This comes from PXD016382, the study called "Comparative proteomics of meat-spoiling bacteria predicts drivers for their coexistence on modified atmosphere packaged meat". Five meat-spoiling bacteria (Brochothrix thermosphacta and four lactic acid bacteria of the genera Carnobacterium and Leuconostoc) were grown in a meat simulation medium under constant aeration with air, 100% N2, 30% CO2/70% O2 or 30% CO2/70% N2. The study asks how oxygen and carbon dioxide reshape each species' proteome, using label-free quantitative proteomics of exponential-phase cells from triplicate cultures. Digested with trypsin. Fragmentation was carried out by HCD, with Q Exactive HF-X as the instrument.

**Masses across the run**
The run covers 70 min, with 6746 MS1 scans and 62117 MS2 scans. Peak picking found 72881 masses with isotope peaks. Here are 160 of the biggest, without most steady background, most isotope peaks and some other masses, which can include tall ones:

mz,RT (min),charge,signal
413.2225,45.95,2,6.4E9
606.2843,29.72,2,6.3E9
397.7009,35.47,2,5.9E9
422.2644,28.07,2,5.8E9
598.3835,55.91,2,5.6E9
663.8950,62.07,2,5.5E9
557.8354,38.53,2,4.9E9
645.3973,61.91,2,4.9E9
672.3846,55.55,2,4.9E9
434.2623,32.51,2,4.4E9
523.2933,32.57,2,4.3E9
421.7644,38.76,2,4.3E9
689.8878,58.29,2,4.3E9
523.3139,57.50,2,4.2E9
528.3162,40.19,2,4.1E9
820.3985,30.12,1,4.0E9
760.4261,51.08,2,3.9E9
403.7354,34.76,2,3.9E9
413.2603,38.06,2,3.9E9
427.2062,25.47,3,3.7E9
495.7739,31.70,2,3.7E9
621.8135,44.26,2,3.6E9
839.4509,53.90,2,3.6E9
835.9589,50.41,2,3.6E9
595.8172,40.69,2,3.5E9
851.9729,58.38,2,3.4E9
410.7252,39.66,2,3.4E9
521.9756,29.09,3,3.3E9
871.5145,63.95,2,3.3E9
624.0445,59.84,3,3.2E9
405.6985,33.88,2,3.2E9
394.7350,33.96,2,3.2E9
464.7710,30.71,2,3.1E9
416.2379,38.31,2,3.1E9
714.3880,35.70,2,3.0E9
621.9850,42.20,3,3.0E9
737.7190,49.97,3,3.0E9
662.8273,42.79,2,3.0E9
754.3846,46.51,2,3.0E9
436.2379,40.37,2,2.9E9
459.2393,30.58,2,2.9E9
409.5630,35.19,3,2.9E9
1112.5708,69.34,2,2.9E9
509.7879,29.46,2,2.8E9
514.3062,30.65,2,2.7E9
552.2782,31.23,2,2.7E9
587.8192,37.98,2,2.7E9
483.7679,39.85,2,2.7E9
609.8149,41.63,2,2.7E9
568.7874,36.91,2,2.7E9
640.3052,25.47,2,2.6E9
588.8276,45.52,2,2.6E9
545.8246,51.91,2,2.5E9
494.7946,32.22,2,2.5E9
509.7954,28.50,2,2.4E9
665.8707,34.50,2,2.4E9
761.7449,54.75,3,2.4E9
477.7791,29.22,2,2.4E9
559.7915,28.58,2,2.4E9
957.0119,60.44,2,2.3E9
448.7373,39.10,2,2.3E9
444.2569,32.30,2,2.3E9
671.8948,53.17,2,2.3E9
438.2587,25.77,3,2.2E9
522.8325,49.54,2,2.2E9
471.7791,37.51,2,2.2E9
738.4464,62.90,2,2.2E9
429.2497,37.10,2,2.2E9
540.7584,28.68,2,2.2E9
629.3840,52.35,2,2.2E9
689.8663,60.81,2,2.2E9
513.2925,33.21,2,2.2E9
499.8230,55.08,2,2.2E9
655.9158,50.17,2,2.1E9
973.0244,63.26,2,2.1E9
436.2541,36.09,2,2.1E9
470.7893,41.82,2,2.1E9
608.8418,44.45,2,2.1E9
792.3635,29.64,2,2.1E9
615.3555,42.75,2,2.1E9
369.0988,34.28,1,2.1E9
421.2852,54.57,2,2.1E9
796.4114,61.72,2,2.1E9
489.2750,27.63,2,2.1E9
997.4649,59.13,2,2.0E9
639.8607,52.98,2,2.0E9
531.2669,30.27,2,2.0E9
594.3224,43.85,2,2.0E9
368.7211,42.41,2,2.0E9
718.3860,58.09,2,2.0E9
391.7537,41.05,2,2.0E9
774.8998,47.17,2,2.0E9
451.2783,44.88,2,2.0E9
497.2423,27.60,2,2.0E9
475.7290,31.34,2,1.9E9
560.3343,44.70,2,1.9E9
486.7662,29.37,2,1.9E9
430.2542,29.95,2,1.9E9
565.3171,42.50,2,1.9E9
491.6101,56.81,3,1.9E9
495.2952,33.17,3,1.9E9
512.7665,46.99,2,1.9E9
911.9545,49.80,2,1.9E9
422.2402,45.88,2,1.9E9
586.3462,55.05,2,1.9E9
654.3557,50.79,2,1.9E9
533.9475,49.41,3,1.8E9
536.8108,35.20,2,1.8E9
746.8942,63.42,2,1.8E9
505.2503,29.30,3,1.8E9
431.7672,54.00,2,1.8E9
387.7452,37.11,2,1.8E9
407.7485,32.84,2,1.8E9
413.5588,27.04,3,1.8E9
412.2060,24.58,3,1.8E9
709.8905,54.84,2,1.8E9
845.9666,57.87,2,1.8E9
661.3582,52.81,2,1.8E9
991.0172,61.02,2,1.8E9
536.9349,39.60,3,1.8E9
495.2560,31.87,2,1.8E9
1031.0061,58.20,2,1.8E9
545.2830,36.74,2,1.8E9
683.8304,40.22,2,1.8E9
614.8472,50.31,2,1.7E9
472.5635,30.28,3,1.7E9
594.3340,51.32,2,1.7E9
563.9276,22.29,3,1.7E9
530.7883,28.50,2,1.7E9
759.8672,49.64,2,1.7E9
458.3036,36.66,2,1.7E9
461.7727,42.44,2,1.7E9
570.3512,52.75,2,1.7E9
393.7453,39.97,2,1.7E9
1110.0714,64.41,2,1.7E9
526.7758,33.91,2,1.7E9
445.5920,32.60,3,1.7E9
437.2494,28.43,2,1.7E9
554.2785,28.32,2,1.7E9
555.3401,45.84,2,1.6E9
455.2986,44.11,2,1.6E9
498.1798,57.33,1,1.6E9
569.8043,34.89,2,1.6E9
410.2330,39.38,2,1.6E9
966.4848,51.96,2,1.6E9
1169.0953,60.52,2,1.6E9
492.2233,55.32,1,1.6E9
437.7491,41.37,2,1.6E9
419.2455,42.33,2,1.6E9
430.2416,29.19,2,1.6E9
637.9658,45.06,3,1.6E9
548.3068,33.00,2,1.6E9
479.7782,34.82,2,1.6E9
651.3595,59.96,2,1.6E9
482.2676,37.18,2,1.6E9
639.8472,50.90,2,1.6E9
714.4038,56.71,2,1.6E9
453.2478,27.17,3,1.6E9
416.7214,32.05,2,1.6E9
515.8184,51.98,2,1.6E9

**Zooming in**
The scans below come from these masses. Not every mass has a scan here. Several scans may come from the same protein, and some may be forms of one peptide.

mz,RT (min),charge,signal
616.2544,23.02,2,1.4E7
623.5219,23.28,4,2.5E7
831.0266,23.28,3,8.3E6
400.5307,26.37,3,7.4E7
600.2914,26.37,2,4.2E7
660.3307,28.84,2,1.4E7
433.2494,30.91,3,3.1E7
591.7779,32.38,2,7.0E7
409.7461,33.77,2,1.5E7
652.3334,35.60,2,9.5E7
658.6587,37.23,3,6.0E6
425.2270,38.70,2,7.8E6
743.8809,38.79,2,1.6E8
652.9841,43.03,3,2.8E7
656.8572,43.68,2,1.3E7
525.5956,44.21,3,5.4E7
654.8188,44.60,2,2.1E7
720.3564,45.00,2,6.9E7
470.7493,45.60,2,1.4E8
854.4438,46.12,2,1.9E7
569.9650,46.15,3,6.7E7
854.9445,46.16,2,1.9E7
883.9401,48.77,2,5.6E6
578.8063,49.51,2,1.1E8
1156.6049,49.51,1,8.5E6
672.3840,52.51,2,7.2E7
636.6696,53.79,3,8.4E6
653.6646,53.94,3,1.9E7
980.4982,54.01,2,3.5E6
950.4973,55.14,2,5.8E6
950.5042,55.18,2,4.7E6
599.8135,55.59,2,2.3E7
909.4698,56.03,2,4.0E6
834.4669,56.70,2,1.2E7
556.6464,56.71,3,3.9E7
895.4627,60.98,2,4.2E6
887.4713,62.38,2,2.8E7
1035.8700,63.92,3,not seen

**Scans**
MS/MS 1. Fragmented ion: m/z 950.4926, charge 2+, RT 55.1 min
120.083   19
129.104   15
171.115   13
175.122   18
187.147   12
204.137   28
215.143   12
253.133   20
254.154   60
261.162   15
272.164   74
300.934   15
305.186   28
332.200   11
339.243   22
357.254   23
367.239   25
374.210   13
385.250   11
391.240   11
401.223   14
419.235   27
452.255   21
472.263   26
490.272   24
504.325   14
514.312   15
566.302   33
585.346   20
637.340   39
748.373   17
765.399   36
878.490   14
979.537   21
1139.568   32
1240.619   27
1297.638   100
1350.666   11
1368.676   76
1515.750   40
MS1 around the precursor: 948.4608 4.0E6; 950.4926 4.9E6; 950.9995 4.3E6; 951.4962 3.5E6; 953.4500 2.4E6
Proposed peptides:
  IGTLFAGTC(+57.02)TIQANFTGK (90%)
Interpreted peaks:
120.083,immonium F
129.104,y1-H2O
171.115,b2
187.147,internal-TL-CO
204.137,y2
215.143,internal-TL
254.154,b3-H2O
261.162,internal-LF
272.164,b3
305.186,y3
332.200,internal-LFA
357.254,a4
367.239,b4-H2O
385.250,b4
419.235,internal-GTLF
452.255,y4
490.272,y9^2
514.312,b5-H2O
566.302,y5
585.346,b6-H2O
637.340,y6
748.373,y7-NH3
765.399,y7
878.490,y8
979.537,y9
1139.568,y10
1240.619,y11
1297.638,y12
1350.666,y13-H2O
1368.676,y13
1515.750,y14

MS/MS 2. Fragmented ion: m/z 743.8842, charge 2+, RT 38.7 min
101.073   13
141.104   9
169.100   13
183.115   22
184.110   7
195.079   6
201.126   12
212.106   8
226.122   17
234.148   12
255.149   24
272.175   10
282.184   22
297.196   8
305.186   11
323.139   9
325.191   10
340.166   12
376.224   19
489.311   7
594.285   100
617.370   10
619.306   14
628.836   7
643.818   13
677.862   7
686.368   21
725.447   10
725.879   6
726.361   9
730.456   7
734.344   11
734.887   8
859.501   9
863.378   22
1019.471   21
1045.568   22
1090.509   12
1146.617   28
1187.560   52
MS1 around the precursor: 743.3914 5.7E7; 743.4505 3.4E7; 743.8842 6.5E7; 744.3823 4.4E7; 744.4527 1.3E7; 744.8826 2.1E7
Proposed peptides:
  VTVPAGVEDGQQMR (90%)
Interpreted peaks:
101.073,immonium Q
141.104,internal-PA-CO
169.100,internal-PA
183.115,b2-H2O
201.126,b2
226.122,internal-PAG
282.184,b3-H2O
325.191,internal-VPAG
594.285,y11^2
619.306,y5
643.818,y12^2
863.378,y7
1019.471,y9
1090.509,y10
1187.560,y11

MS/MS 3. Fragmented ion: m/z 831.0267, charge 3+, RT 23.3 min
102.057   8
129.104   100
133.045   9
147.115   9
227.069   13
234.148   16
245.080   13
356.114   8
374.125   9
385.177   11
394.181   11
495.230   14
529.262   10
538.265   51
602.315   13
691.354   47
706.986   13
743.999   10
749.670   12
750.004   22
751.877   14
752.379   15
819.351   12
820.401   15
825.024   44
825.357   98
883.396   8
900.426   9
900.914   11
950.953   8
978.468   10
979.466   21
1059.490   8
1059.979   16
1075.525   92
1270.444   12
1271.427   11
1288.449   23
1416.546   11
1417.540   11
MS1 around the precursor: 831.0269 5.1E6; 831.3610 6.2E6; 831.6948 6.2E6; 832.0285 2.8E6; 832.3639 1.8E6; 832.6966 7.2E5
Proposed peptides:
  EDEC(+57.02)GTC(+57.02)HGNGAKPGTEPVTC(+57.02)SK (99%)
Interpreted peaks:
102.057,a1
129.104,y1-H2O
133.045,immonium C(cam)
147.115,y1
227.069,b2-H2O
234.148,y2
245.080,b2
356.114,b3-H2O
374.125,b3
385.177,internal-PGTE
394.181,y3
495.230,y4
529.262,y10-H2O^2
538.265,y10^2
602.315,y11^2
691.354,y6
749.670,y21^3
750.004,y21^3 isotope
751.877,y15^2
752.379,y15^2 isotope
820.401,y7
825.024,prec-H2O^3
825.357,prec-NH3^3
900.426,y17^2
950.953,y18^2
978.468,y9
979.466,y19^2
1075.525,y10
1270.444,b12-H2O
1271.427,b12-NH3
1288.449,b12
1416.546,b13
1417.540,b13 isotope

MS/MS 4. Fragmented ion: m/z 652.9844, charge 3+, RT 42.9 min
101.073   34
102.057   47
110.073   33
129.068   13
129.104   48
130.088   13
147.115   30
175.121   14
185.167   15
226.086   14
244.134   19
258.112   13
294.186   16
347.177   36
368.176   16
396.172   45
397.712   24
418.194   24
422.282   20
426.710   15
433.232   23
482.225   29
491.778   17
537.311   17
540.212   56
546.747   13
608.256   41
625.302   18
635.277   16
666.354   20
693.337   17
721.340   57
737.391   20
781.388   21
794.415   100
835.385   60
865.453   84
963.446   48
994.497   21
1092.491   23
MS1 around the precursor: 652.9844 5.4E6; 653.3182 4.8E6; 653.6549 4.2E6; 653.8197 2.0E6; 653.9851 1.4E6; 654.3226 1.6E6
Proposed peptides:
  (-17.03)-QFHPDINQEAGAEDKFK (99%)
Interpreted peaks:
101.073,immonium Q
102.057,immonium E
110.073,immonium H
129.068,internal-AG
129.104,y1-H2O
130.088,y1-NH3
147.115,y1
244.134,internal-DK
258.112,internal-QE
294.186,y2
368.176,a3
396.172,b3
397.712,y7^2
418.194,b7^2
422.282,y3
433.232,y8^2
482.225,b8^2
537.311,y4
546.747,b9^2
608.256,b5
666.354,y5
721.340,b6
737.391,y6
781.388,y14^2
794.415,y7
835.385,b7
865.453,y8
963.446,b8
994.497,y9
1092.491,b9

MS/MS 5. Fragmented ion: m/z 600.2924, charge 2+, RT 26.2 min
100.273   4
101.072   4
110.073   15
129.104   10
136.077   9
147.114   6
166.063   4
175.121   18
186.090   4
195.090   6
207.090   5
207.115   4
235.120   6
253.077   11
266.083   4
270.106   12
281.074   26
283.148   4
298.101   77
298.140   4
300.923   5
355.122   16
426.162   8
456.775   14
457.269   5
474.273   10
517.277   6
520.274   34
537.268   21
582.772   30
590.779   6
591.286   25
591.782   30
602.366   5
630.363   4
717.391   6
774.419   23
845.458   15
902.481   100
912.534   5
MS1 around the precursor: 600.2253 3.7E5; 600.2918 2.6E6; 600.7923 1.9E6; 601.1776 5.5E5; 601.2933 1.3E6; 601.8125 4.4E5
Proposed peptides:
  C(+57.02)HGAGSINVER (99%)
Interpreted peaks:
110.073,immonium H
175.121,y1
186.090,internal-GAG
195.090,internal-HG
270.106,a2
298.101,b2
355.122,b3
426.162,b4
517.277,y4
520.274,y10^2
591.286,prec-H2O^2
591.782,prec-NH3^2
630.363,y5
717.391,y6
774.419,y7
845.458,y8
902.481,y9

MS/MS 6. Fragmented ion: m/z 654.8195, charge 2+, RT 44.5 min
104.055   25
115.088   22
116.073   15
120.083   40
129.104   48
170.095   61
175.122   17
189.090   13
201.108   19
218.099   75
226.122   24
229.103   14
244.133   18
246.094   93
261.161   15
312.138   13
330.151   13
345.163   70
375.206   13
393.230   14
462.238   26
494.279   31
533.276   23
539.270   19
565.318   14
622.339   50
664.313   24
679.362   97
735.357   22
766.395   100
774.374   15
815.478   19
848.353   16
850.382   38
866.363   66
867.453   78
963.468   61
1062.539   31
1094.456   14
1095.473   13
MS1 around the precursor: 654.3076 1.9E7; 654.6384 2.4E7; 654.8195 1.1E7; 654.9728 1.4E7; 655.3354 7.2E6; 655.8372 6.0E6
Proposed peptides: none found

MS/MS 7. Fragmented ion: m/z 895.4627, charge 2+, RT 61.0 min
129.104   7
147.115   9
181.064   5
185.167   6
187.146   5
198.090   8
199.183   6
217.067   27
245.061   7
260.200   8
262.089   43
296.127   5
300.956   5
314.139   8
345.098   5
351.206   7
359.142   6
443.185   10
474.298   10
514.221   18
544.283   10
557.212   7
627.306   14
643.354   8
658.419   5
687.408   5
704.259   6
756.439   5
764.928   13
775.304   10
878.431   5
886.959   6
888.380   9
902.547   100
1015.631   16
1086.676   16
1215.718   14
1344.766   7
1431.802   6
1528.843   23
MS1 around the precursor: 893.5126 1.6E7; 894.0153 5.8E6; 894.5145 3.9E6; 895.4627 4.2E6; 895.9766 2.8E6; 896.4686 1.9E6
Proposed peptides:
  M(+15.99)NPSEEAIPFAIDVLK (90%)
Interpreted peaks:
129.104,y1-H2O
147.115,y1
198.090,b2-CH4SO
245.061,b2-NH3
260.200,y2
262.089,b2
296.127,internal-PSE-H2O
314.139,internal-PSE
359.142,b3
443.185,internal-PSEE
474.298,y4
514.221,internal-PSEEA
544.283,internal-PFAID
557.212,b5-H2O
627.306,internal-PSEEAI
643.354,internal-PFAIDV
658.419,y6
704.259,b6
764.928,y14^2
775.304,b7
886.959,prec-NH3^2
888.380,b8
902.547,y8
1015.631,y9
1086.676,y10
1215.718,y11
1344.766,y12
1431.802,y13
1528.843,y14

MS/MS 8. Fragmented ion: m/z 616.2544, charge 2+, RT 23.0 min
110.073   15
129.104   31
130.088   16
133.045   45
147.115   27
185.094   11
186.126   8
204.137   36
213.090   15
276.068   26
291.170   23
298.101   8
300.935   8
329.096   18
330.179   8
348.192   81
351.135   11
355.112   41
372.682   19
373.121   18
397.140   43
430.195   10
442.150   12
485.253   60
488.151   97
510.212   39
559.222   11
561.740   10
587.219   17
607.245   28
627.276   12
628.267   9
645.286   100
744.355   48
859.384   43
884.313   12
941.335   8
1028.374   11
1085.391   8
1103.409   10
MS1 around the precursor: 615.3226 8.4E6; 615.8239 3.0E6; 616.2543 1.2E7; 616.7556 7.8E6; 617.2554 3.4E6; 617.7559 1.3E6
Proposed peptides:
  (-17.03)-QTC(+57.02)DVC(+57.02)HGSGK (99%)
Interpreted peaks:
110.073,immonium H
129.104,y1-H2O
130.088,y1-NH3
133.045,immonium C(cam)
147.115,y1
185.094,a2
186.126,y2-H2O
204.137,y2
213.090,b2
276.068,internal-C(+57.02)D
291.170,y3
298.101,internal-C(+57.02)H
330.179,y4-H2O
348.192,y4
355.112,b3-H2O
372.682,y7^2
373.121,b3
430.195,y8^2
485.253,y5
488.151,b4
510.212,y9^2
559.222,a5
587.219,b5
607.245,prec-H2O^2
627.276,y6-H2O
645.286,y6
744.355,y7
859.384,y8
884.313,b7
941.335,b8
1028.374,b9
1085.391,b10

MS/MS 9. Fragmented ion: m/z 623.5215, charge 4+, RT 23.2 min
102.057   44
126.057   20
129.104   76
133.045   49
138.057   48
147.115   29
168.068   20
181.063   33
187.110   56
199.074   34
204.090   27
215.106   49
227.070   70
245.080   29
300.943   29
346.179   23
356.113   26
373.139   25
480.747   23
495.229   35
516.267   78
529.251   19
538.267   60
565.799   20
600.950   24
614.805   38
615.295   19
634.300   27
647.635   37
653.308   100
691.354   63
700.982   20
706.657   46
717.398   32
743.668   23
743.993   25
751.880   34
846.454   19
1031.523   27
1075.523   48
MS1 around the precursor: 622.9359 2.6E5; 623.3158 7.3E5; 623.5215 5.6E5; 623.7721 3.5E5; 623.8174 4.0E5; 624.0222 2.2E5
Same neutral mass as scan 3, at another charge and at about the same time. Recurring here: that scan's b2, y1, y4, y6, y10, y10^2 and y15^2.
Proposed peptides:
  EDEC(+57.02)GTC(+57.02)HGNGAKPGTEPVTC(+57.02)SK (90%)
Interpreted peaks:
102.057,a1
129.104,y1-H2O
133.045,immonium C(cam)
147.115,y1
227.070,b2-H2O
245.080,b2
346.179,y6^2
356.113,b3-H2O
495.229,y4
538.267,y10^2
634.300,y18^3
653.308,y19^3
691.354,y6
706.657,y20^3
751.880,y15^2
1075.523,y10

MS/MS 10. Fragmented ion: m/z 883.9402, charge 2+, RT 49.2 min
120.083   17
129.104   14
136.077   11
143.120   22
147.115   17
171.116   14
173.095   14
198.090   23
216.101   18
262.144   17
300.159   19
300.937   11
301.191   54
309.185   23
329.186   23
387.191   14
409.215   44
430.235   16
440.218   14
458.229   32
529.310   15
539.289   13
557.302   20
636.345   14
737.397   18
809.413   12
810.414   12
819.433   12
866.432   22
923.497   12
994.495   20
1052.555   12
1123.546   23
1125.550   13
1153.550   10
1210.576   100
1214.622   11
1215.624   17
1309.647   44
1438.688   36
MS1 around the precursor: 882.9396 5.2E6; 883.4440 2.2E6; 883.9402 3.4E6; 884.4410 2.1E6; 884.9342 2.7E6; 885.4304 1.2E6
Proposed peptides:
  ASGIEVSEQETNIFDK (99%)
Interpreted peaks:
120.083,immonium F
129.104,y1-H2O
143.120,internal-GI-CO
147.115,y1
171.116,internal-GI
198.090,b3-H2O
216.101,b3
262.144,y2
300.159,internal-GIE
301.191,a4
329.186,b4
387.191,internal-SGIE
409.215,y3
430.235,a5
440.218,b5-H2O
458.229,b5
529.310,a6
539.289,b6-H2O
557.302,b6
636.345,y5
737.397,y6
866.432,y7
994.495,y8
1123.546,y9
1210.576,y10
1309.647,y11
1438.688,y12

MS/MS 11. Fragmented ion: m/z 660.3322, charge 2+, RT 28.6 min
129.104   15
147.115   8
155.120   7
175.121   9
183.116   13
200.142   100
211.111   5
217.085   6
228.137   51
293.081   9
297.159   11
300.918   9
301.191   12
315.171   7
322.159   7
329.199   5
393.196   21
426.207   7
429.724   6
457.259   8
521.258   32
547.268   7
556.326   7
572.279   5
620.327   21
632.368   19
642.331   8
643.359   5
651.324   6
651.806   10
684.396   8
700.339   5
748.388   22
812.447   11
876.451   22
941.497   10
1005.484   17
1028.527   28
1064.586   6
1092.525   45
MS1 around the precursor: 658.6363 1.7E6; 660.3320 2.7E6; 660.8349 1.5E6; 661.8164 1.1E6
Proposed peptides:
  NLSEQQVQAM(+15.99)R (99%)
Interpreted peaks:
175.121,y1
200.142,a2
211.111,b2-NH3
217.085,internal-SE
228.137,b2
297.159,b3-H2O
315.171,b3
322.159,y2
329.199,y3-CH4SO
393.196,y3
426.207,b4-H2O
457.259,y4-CH4SO
521.258,y4
556.326,y5-CH4SO
572.279,b5
620.327,y5
651.324,prec-H2O^2
700.339,b6
748.388,y6
812.447,y7-CH4SO
876.451,y7
941.497,y8-CH4SO
1005.484,y8
1028.527,y9-CH4SO
1092.525,y9

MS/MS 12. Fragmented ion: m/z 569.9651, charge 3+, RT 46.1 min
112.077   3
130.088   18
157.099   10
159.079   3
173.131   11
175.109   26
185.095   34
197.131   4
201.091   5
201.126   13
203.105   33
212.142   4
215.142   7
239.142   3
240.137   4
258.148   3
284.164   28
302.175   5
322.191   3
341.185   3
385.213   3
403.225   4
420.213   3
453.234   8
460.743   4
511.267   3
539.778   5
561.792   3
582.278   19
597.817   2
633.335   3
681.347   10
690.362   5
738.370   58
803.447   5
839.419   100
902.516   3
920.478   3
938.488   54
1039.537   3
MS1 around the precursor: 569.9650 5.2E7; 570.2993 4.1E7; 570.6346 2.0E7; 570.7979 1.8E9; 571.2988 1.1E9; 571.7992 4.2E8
Proposed peptides:
  EIAEAYEVLSDANKR (90%)
Interpreted peaks:
215.142,a2
597.817,y10^2
633.335,y11^2
690.362,y6
803.447,y7
902.516,y8

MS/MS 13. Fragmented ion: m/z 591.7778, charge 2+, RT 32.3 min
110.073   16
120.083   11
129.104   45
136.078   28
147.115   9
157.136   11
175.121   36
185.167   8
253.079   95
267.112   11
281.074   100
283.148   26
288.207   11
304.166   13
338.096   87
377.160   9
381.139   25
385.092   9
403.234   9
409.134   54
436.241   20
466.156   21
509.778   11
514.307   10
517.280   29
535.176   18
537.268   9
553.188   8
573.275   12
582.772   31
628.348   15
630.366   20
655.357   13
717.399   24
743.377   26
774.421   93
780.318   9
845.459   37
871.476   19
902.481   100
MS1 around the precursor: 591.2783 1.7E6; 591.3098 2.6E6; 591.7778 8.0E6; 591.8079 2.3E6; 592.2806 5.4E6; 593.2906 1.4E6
Against scan 5, the neutral mass is about 17.03 Da lighter. Recurring here: that scan's y1, y4, y5, y6, y7, y8 and y9. Shifted by that mass: scan 5's b2 to 281.074, b3 to 338.096, b4 to 409.134.
Proposed peptides:
  C(+39.99)HGAGSINVER (75%)
Interpreted peaks:
110.073,immonium H
175.121,y1
253.079,a2
281.074,b2
304.166,y2
338.096,b3
381.139,a4
403.234,y3
409.134,b4
466.156,b5
517.280,y4
535.176,b6-H2O
553.188,b6
582.772,prec-H2O^2
630.366,y5
717.399,y6
774.421,y7
780.318,b8
845.459,y8
902.481,y9

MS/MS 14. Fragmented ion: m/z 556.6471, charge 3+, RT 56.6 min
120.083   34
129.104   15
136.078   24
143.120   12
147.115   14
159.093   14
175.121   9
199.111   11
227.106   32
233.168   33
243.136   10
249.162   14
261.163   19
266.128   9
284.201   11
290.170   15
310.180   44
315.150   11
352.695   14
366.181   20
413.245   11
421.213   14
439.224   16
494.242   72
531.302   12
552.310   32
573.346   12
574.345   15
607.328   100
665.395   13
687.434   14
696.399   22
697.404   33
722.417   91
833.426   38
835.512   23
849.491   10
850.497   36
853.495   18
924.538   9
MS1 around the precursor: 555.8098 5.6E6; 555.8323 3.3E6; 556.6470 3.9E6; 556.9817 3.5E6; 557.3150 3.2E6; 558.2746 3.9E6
Proposed peptides:
  DLHQIPEIGLLEYK (99%)
Interpreted peaks:
129.104,y1-H2O
136.078,immonium Y
147.115,y1
199.111,internal-PE-CO
227.106,internal-PE
243.136,internal-EI
266.128,internal-HQ
284.201,internal-IGL
310.180,y2
352.695,b6^2
366.181,b3
413.245,internal-EIGL
421.213,y3-H2O
439.224,y3
494.242,b4
531.302,y9^2
552.310,y4
607.328,b5
665.395,y5
722.417,y6
833.426,b7

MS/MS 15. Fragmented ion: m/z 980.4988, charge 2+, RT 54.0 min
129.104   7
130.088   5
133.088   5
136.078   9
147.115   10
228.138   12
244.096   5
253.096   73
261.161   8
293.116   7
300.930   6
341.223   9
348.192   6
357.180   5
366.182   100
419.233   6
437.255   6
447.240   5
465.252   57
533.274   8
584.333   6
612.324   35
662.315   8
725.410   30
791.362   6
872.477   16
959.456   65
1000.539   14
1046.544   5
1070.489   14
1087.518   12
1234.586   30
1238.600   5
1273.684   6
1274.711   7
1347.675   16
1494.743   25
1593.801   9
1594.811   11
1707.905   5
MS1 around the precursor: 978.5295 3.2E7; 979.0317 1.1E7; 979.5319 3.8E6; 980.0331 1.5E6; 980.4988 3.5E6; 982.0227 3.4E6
Proposed peptides:
  DHLVFLFQPAEENASGGK selected as M+1 (99%)
Interpreted peaks:
129.104,y1-H2O
130.088,y1-NH3
147.115,y1
244.096,internal-EN
253.096,b2
261.161,y3
348.192,y4
366.182,b3
419.233,y5
437.255,a4
447.240,b4-H2O
465.252,b4
533.274,y6
612.324,b5
662.315,y7
725.410,b6
791.362,y8
872.477,b7
959.456,y10
1000.539,b8
1070.489,y11-NH3
1087.518,y11
1234.586,y12
1347.675,y13
1494.743,y14
1593.801,y15
1594.811,y15 isotope

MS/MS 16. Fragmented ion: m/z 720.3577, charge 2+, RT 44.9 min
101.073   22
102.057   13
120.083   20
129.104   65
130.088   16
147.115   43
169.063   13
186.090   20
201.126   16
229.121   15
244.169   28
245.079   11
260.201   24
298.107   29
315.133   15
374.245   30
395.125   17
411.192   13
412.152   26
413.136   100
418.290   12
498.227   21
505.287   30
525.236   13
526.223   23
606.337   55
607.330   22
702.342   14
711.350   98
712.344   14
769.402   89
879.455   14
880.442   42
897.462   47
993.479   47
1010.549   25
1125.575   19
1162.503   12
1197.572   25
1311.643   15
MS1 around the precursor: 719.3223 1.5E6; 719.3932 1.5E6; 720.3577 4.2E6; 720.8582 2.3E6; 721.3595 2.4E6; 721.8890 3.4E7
Proposed peptides:
  QGEDLQYTMNLK (99%)
Interpreted peaks:
101.073,a1
102.057,immonium E
129.104,y1-H2O
130.088,y1-NH3
147.115,y1
169.063,b2-NH3
186.090,b2
201.126,internal-DL-CO
229.121,internal-DL
245.079,internal-ED
260.201,y2
298.107,b3-NH3
315.133,b3
374.245,y3
412.152,b4-H2O
413.136,b4-NH3
505.287,y4
525.236,b5-H2O
526.223,b5-NH3
606.337,y5
711.350,prec-H2O^2
769.402,y6
879.455,y7-H2O
880.442,y7-NH3
897.462,y7
1010.549,y8
1125.575,y9
1162.503,b10-H2O
1311.643,y11

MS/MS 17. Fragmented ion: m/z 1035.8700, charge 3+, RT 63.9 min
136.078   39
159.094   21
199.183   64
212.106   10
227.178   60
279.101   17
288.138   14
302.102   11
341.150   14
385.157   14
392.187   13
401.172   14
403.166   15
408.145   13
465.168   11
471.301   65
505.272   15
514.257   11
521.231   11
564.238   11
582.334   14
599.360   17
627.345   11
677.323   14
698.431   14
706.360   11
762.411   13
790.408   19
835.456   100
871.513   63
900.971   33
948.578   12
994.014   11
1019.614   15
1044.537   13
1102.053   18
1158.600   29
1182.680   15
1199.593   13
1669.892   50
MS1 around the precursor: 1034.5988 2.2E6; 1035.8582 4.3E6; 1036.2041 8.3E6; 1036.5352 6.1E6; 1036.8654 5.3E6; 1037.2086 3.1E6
Proposed peptides:
  LLYDEGVLDTWMPNEFYALHVQPNLK (99%)
Interpreted peaks:
136.078,immonium Y
159.094,immonium W
199.183,a2
212.106,internal-PN
227.178,b2
279.101,internal-YD
288.138,internal-TW
302.102,internal-DEG
341.150,internal-PNE
385.157,internal-DTW-H2O
392.187,internal-LYD
401.172,internal-DEGV
403.166,internal-DTW
408.145,internal-YDE
465.168,internal-YDEG
471.301,y4
505.272,b4
521.231,internal-LYDE
582.334,y5-NH3
599.360,y5
698.431,y6
762.411,a7
790.408,b7
835.456,y14^2
900.971,y15^2
948.578,y8
994.014,y16^2
1019.614,y9
1044.537,y17^2
1102.053,y18^2
1158.600,y19^2
1182.680,y10
1669.892,y14

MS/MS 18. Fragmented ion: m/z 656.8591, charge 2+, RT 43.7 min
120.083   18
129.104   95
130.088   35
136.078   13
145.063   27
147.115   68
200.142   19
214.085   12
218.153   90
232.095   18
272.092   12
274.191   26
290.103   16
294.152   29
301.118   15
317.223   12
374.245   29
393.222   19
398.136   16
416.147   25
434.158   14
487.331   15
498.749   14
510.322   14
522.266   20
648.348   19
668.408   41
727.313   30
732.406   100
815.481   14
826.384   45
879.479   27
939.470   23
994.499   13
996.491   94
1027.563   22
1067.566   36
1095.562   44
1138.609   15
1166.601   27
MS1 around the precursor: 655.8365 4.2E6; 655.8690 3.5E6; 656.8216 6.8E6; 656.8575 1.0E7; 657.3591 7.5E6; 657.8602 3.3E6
Proposed peptides:
  RDYYEVLGVAK (99%)
Interpreted peaks:
129.104,y1-H2O
130.088,y1-NH3
136.078,immonium Y
147.115,y1
200.142,y2-H2O
218.153,y2
317.223,y3
374.245,y4
487.331,y5
498.749,b8^2
648.348,prec-NH3^2
727.313,b5
826.384,b6
939.470,b7
996.491,b8
1067.566,a9
1095.562,b9
1138.609,a10
1166.601,b10
Probable co-eluting peptide: SGSSDFPIEVM(+15.99)K (2+), giving b2 145.063, b3 232.095, y2 294.152, y3 393.222, b5 434.158, y4 522.266, y6 732.406, y7 879.479, y8 994.499

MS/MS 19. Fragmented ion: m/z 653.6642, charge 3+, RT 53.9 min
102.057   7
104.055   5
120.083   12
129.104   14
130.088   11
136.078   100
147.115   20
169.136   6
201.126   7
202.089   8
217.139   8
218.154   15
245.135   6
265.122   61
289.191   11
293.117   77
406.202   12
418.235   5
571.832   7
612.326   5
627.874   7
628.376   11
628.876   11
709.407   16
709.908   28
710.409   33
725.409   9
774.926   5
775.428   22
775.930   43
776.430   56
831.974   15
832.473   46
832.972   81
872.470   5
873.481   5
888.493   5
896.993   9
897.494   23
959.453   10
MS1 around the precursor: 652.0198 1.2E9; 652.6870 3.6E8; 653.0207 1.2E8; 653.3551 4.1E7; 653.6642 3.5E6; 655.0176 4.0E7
Proposed peptides:
  DHLVFLFQPAEENASGGK (90%)
Interpreted peaks:
102.057,immonium E
120.083,immonium F
129.104,y1-H2O
130.088,y1-NH3
147.115,y1
612.326,b5
725.409,b6
872.470,b7
873.481,b7 isotope
959.453,y10

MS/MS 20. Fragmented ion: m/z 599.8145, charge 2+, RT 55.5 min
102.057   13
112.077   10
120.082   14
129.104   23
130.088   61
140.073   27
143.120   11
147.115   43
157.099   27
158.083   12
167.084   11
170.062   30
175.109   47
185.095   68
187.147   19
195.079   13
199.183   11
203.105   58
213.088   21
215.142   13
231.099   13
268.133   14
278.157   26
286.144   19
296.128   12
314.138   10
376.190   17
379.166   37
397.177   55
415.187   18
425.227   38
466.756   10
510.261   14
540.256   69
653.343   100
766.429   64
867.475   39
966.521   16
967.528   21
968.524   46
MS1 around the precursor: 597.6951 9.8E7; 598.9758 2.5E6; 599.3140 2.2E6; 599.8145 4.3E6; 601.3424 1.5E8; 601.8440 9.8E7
Proposed peptides:
  ETTTLIDFMK (99%)
Interpreted peaks:
102.057,a1
120.082,immonium F
129.104,y1-H2O
130.088,y1-NH3
147.115,y1
187.147,internal-TL-CO
203.105,a2
213.088,b2-H2O
215.142,internal-TL
231.099,b2
278.157,y2
314.138,b3-H2O
376.190,internal-IDF
415.187,b4-H2O
425.227,y3
540.256,y4
653.343,y5
766.429,y6
867.475,y7
968.524,y8

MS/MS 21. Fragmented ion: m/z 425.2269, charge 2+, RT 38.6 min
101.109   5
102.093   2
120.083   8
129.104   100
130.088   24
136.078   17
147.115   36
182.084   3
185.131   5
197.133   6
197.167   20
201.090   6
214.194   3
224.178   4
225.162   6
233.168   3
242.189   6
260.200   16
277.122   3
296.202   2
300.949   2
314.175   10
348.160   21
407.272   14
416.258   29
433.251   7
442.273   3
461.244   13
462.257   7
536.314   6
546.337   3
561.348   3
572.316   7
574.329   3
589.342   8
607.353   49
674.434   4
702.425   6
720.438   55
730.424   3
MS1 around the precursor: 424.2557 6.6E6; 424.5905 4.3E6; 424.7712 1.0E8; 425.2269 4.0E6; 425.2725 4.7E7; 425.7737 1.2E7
Proposed peptides: not identified

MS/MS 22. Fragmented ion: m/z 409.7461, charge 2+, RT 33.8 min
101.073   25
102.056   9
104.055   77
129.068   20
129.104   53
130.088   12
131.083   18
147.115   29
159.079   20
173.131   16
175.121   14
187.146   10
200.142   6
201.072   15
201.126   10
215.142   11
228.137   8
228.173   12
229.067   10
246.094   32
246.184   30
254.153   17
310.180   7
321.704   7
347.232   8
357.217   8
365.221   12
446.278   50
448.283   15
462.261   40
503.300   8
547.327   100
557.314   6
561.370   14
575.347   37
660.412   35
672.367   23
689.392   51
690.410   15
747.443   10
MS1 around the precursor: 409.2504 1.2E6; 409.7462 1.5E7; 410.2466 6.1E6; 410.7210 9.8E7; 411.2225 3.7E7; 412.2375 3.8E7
Proposed peptides:
  ASLTGTIR (99%)
Interpreted peaks:
131.083,a2
159.079,b2
175.121,y1
254.153,b3-H2O
321.704,y6-H2O^2
365.221,y7-H2O^2
446.278,y4
547.327,y5
660.412,y6
747.443,y7

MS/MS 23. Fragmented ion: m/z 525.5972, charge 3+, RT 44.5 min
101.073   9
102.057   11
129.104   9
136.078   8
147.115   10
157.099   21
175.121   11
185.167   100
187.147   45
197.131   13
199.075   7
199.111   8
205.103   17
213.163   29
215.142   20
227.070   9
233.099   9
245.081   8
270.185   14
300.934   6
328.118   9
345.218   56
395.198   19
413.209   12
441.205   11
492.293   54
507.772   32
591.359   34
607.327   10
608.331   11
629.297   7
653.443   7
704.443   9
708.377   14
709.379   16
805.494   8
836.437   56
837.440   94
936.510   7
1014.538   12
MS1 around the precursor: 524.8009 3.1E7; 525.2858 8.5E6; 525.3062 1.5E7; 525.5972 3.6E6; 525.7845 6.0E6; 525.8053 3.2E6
Proposed peptides: unknown

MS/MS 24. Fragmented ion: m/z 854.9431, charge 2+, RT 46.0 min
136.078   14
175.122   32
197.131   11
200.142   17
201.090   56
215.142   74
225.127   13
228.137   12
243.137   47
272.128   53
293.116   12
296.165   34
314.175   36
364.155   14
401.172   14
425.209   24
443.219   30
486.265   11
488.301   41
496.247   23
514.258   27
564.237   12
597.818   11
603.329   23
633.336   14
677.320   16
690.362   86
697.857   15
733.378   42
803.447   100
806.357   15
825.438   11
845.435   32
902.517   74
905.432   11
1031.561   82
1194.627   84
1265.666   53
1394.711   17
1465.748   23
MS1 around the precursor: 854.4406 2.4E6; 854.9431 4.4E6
Proposed peptides:
  EIAEAYEVLSDANKR selected as M+1 (99%)
Interpreted peaks:
136.078,immonium Y
175.122,y1
201.090,internal-AE
215.142,a2
225.127,b2-H2O
243.137,b2
272.128,internal-AEA
293.116,internal-YE
296.165,b3-H2O
314.175,b3
364.155,internal-EAY
425.209,b4-H2O
443.219,b4
486.265,a5
488.301,y4
496.247,b5-H2O
514.258,b5
597.818,y10^2
603.329,y5
633.336,y11^2
677.320,b6
690.362,y6
697.857,y12^2
733.378,y13^2
803.447,y7
845.435,prec-H2O^2
902.517,y8
905.432,b8
1031.561,y9
1194.627,y10
1265.666,y11
1394.711,y12
1465.748,y13

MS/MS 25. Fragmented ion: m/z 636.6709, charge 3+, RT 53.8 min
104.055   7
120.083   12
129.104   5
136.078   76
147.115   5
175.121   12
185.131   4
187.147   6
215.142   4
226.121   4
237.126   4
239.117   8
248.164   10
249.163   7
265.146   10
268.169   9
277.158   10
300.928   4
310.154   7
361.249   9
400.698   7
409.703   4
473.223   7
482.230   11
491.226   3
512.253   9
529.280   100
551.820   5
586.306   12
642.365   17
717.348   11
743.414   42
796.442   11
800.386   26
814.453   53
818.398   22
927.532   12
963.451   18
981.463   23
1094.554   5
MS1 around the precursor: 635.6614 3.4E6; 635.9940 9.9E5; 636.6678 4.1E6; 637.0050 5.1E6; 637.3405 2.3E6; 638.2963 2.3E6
Proposed peptides:
  THAYLMTYIATLPQER (99%)
Interpreted peaks:
104.055,immonium M
136.078,immonium Y
175.121,y1
185.131,internal-IA
187.147,internal-TL-CO
215.142,internal-TL
226.121,internal-PQ
239.117,b2
249.163,internal-YL-CO
265.146,y4^2
277.158,internal-YL
310.154,b3
400.698,b7-H2O^2
409.703,b7^2
473.223,b4
482.230,b8-H2O^2
512.253,y4-NH3
529.280,y4
586.306,b5
642.365,y5
717.348,b6
743.414,y6
796.442,y7-H2O
800.386,b7-H2O
814.453,y7
818.398,b7
927.532,y8
963.451,b8-H2O
981.463,b8
1094.554,b9

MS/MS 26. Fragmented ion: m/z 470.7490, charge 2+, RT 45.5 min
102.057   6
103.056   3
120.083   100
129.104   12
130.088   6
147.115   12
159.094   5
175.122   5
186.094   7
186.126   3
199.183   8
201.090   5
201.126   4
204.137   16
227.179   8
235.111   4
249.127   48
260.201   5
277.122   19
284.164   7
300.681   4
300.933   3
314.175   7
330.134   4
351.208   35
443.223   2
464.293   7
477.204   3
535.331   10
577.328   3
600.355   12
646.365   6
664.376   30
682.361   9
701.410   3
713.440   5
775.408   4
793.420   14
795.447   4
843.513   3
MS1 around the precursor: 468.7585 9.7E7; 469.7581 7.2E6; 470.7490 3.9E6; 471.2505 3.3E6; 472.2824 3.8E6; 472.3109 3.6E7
Proposed peptides:
  FEEAIFGK (99%)
Interpreted peaks:
102.057,immonium E
120.083,immonium F
129.104,y1-H2O
130.088,y1-NH3
147.115,y1
186.126,y2-H2O
201.090,internal-EA
204.137,y2
249.127,a2
277.122,b2
314.175,internal-EAI
330.134,internal-EEA
351.208,y3
443.223,internal-EEAI
464.293,y4
477.204,b4
535.331,y5
646.365,y6-H2O
664.376,y6
775.408,y7-H2O
793.420,y7

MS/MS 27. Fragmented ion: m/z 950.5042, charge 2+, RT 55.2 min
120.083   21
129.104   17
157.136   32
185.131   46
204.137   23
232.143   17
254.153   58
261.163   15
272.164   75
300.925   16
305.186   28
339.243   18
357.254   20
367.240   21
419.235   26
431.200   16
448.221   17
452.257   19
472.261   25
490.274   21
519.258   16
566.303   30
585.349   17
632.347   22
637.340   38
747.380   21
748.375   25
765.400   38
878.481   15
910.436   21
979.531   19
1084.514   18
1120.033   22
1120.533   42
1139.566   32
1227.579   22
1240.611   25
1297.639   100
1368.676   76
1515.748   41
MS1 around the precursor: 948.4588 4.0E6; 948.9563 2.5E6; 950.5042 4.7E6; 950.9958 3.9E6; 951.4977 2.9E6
The same precursor as scan 1 and at about the same time. Recurring here: that scan's y8, y9, y9^2, y10, y11, y12, y13 and y14.
Proposed peptides:
  IGTLFAGTC(+57.02)TIQANFTGK (90%)
Interpreted peaks:
120.083,immonium F
129.104,y1-H2O
204.137,y2
254.153,b3-H2O
261.163,internal-LF
272.164,b3
305.186,y3
367.240,b4-H2O
419.235,internal-GTLF
452.257,y4
490.274,y9^2
566.303,y5
585.349,b6-H2O
637.340,y6
748.375,y7-NH3
765.400,y7
878.481,y8
979.531,y9
1139.566,y10
1240.611,y11
1297.639,y12
1368.676,y13
1515.748,y14

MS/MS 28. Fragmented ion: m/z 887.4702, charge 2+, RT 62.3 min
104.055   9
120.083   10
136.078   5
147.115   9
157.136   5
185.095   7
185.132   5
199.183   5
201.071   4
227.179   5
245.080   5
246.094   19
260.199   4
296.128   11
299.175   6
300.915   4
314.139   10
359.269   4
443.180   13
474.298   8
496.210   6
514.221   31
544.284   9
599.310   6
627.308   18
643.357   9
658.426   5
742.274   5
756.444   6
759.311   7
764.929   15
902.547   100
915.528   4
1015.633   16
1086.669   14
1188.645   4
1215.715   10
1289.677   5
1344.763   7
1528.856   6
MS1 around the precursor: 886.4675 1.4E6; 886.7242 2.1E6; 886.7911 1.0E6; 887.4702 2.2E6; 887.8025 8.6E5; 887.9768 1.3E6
Compared with scan 7, this peptide measures about 15.99 Da lighter. Recurring here: scan 7's y6, y8, y9, y10, y11, y12, y14 and y14^2. Shifted by that mass: scan 7's b7 to 759.311.
Proposed peptides:
  MNPSEEAIPFAIDVLK (99%)
Interpreted peaks:
104.055,immonium M
120.083,immonium F
147.115,y1
157.136,internal-AI-CO
185.095,internal-PS
185.132,internal-AI
246.094,b2
260.199,y2
296.128,internal-PSE-H2O
314.139,internal-PSE
359.269,y3
443.180,internal-PSEE
474.298,y4
514.221,internal-PSEEA
544.284,internal-PFAID
627.308,internal-PSEEAI
643.357,internal-PFAIDV
658.426,y6
759.311,b7
764.929,y14^2
902.547,y8
1015.633,y9
1086.669,y10
1215.715,y11
1344.763,y12
1528.856,y14

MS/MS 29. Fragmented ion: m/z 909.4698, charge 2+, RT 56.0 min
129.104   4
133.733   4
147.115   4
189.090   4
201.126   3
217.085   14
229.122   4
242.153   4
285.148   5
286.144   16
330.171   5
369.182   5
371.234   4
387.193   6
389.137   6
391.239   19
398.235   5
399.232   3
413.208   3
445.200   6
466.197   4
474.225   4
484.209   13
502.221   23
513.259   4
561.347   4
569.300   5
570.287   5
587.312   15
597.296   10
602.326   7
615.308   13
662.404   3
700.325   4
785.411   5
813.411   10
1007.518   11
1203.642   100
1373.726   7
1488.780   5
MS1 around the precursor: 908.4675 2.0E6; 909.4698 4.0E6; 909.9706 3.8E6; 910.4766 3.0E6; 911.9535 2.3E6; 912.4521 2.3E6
Proposed peptides:
  TDIDGLPVSEETGLPFK (90%)
Interpreted peaks:
129.104,y1-H2O
147.115,y1
189.090,a2
201.126,internal-DI-CO
217.085,b2
229.122,internal-DI
286.144,internal-IDG
330.171,b3
391.239,y3
399.232,internal-IDGL
413.208,internal-PVSE
445.200,b4
474.225,a5
484.209,b5-H2O
502.221,b5
561.347,y5
587.312,a6
597.296,b6-H2O
602.326,y11^2
615.308,b6
1007.518,y9
1203.642,y11
1488.780,y14

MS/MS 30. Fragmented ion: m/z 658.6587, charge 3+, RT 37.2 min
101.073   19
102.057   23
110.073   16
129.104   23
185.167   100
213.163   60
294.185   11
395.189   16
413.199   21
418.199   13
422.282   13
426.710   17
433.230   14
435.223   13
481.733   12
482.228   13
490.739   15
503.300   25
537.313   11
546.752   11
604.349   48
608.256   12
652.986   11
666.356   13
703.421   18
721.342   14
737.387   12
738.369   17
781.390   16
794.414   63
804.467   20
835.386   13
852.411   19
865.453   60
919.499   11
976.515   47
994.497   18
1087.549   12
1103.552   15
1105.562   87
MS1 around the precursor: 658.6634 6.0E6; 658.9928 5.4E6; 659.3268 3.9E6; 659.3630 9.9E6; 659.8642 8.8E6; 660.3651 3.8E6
Relative to scan 4, this peptide measures about 17.02 Da heavier. Shared peaks include that scan's y4, y5, y6, y7, y8, y8^2, y9 and y14^2. Moved by the same mass, divided by the ion's charge: scan 4's b3 to 413.199, b6 to 738.369, b7 to 852.411, b7^2 to 426.710, b8^2 to 490.739.
Proposed peptides:
  QFHPDINQEAGAEDKFK (99%)
Interpreted peaks:
101.073,a1
102.057,immonium E
110.073,immonium H
129.104,y1-H2O
294.185,y2
395.189,b3-H2O
413.199,b3
418.199,b7-NH3^2
422.282,y3
426.710,b7^2
433.230,y8^2
481.733,b8-H2O^2
482.228,b8-NH3^2
490.739,b8^2
537.313,y4
546.752,b9-NH3^2
608.256,b5-NH3
652.986,prec-NH3^3
666.356,y5
721.342,b6-NH3
737.387,y6
738.369,b6
781.390,y14^2
794.414,y7
835.386,b7-NH3
852.411,b7
865.453,y8
994.497,y9
Probable co-eluting peptide: LVEGDTVTGTVAR (2+), giving b2 213.163, y5 503.300, y6 604.349, y7 703.421, y8 804.467, y9 919.499, y10 976.515, y11 1105.562

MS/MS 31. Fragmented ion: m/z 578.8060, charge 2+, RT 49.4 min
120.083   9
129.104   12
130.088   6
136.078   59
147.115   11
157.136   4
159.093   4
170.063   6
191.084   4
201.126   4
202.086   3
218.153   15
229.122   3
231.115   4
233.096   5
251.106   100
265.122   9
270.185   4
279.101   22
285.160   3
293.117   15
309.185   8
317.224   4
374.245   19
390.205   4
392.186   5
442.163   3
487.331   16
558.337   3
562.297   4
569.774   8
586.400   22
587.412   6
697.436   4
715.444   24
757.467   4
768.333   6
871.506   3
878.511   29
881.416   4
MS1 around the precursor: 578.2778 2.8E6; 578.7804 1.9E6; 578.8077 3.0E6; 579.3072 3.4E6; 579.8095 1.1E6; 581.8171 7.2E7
Against scan 18, this peptide measures about 156.11 Da lighter. The peaks in common include that scan's y1, y2, y3, y4 and y5.
Proposed peptides:
  DYYEVLGVAK (99%)
Interpreted peaks:
129.104,y1-H2O
130.088,y1-NH3
136.078,immonium Y
147.115,y1
201.126,y2-NH3
218.153,y2
229.122,internal-EV
251.106,a2
265.122,internal-YE-CO
270.185,internal-VLG
279.101,b2
293.117,internal-YE
317.224,y3
374.245,y4
392.186,internal-YEV
442.163,b3
487.331,y5
586.400,y6
697.436,y7-H2O
715.444,y7
878.511,y8

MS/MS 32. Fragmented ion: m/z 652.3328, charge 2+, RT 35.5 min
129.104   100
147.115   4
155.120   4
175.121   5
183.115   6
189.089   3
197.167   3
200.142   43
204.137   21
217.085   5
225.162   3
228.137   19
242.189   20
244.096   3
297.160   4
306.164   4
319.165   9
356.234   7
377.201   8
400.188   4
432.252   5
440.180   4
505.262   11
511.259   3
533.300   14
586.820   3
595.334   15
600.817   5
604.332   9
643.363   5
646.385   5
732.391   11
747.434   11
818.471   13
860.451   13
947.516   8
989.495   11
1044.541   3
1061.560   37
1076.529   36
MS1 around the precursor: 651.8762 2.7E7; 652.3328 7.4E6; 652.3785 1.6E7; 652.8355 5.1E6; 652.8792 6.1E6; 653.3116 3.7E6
Compared with scan 11, the neutral mass is about 16.00 Da lighter. The peaks in common include that scan's b2 and y1. Shifted by that mass: scan 11's y2 to 306.164, y3 to 377.201, y4 to 505.262, y5 to 604.332, y6 to 732.391.
Proposed peptides:
  NLSEQQVQAMR (99%)
Interpreted peaks:
175.121,y1
200.142,a2
228.137,b2
297.160,b3-H2O
306.164,y2
377.201,y3
505.262,y4
604.332,y5
732.391,y6
860.451,y7
989.495,y8
1076.529,y9
Probable co-eluting peptide: LKNEATITLDGK (2+), giving y1 147.115, y2 204.137, b2 242.189, y3 319.165, b3 356.234, y4 432.252, y5 533.300, y6 646.385, y7 747.434, y8 818.471, y9 947.516, y10 1061.560

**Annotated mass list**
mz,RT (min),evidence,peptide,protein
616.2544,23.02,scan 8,(-17.03)-QTC(+57.02)DVC(+57.02)HGSGK,dnaJ
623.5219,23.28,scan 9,EDEC(+57.02)GTC(+57.02)HGNGAKPGTEPVTC(+57.02)SK,dnaJ
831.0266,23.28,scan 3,EDEC(+57.02)GTC(+57.02)HGNGAKPGTEPVTC(+57.02)SK,dnaJ
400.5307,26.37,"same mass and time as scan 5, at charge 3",C(+57.02)HGAGSINVER,dnaJ
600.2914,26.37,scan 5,C(+57.02)HGAGSINVER,dnaJ
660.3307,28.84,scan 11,NLSEQQVQAM(+15.99)R,dnaJ
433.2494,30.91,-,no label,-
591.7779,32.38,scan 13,C(+39.99)HGAGSINVER (uncertain),"dnaJ, if the peptide is right"
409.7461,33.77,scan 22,ASLTGTIR,N-acetyldiaminopimelate deacetylase (A0A7Z8CWR7)
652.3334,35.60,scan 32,NLSEQQVQAMR,dnaJ
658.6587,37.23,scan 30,QFHPDINQEAGAEDKFK,dnaJ
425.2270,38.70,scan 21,no label,-
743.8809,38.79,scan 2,VTVPAGVEDGQQMR,dnaJ
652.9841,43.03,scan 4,(-17.03)-QFHPDINQEAGAEDKFK,dnaJ
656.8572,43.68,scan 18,RDYYEVLGVAK,dnaJ
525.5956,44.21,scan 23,no label,-
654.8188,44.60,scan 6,no label,-
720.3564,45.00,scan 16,QGEDLQYTMNLK,dnaJ
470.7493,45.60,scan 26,FEEAIFGK,dnaJ
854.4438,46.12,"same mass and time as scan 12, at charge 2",EIAEAYEVLSDANKR,dnaJ
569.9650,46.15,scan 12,EIAEAYEVLSDANKR,dnaJ
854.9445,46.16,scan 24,EIAEAYEVLSDANKR selected as M+1,dnaJ
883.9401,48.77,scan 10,ASGIEVSEQETNIFDK,dnaJ
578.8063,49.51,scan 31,DYYEVLGVAK,dnaJ
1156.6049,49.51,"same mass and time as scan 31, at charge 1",DYYEVLGVAK,dnaJ
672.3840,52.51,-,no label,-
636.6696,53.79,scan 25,THAYLMTYIATLPQER,N-acetyldiaminopimelate deacetylase (A0A7Z8CWR7)
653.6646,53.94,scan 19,DHLVFLFQPAEENASGGK,N-acetyldiaminopimelate deacetylase (A0A7Z8CWR7)
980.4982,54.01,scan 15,DHLVFLFQPAEENASGGK selected as M+1,N-acetyldiaminopimelate deacetylase (A0A7Z8CWR7)
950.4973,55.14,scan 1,IGTLFAGTC(+57.02)TIQANFTGK,N-acetyldiaminopimelate deacetylase (A0A7Z8CWR7)
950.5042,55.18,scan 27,IGTLFAGTC(+57.02)TIQANFTGK,N-acetyldiaminopimelate deacetylase (A0A7Z8CWR7)
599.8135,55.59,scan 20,ETTTLIDFMK,N-acetyldiaminopimelate deacetylase (A0A7Z8CWR7)
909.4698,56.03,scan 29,TDIDGLPVSEETGLPFK,N-acetyldiaminopimelate deacetylase (A0A7Z8CWR7)
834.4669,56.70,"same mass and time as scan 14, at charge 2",DLHQIPEIGLLEYK,N-acetyldiaminopimelate deacetylase (A0A7Z8CWR7)
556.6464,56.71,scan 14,DLHQIPEIGLLEYK,N-acetyldiaminopimelate deacetylase (A0A7Z8CWR7)
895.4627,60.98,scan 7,M(+15.99)NPSEEAIPFAIDVLK,N-acetyldiaminopimelate deacetylase (A0A7Z8CWR7)
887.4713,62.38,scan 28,MNPSEEAIPFAIDVLK,N-acetyldiaminopimelate deacetylase (A0A7Z8CWR7)
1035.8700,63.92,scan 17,LLYDEGVLDTWMPNEFYALHVQPNLK,N-acetyldiaminopimelate deacetylase (A0A7Z8CWR7)

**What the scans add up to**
- Scans 1, 7, 14, 15, 17, 19, 20, 22, 25, 27, 28 and 29: 9 peptides of N-acetyldiaminopimelate deacetylase (CKN69_12905, A0A7Z8CWR7). These scans cover residues 14-43, 70-86, 119-162, 170-187, 245-252, 299-308 and 354-369 of its 377 residues.
- Scans 2, 3, 4, 5, 8, 9, 10, 11, 12, 16, 18, 24, 26, 30, 31 and 32: 12 peptides of Chaperone protein DnaJ (dnaJ, A0A2R7ZZS2). These scans cover residues 4-14, 31-62, 124-143, 152-185, 196-206, 229-242, 347-357 and 362-377 of its 391 residues. Scan 13 may belong here too.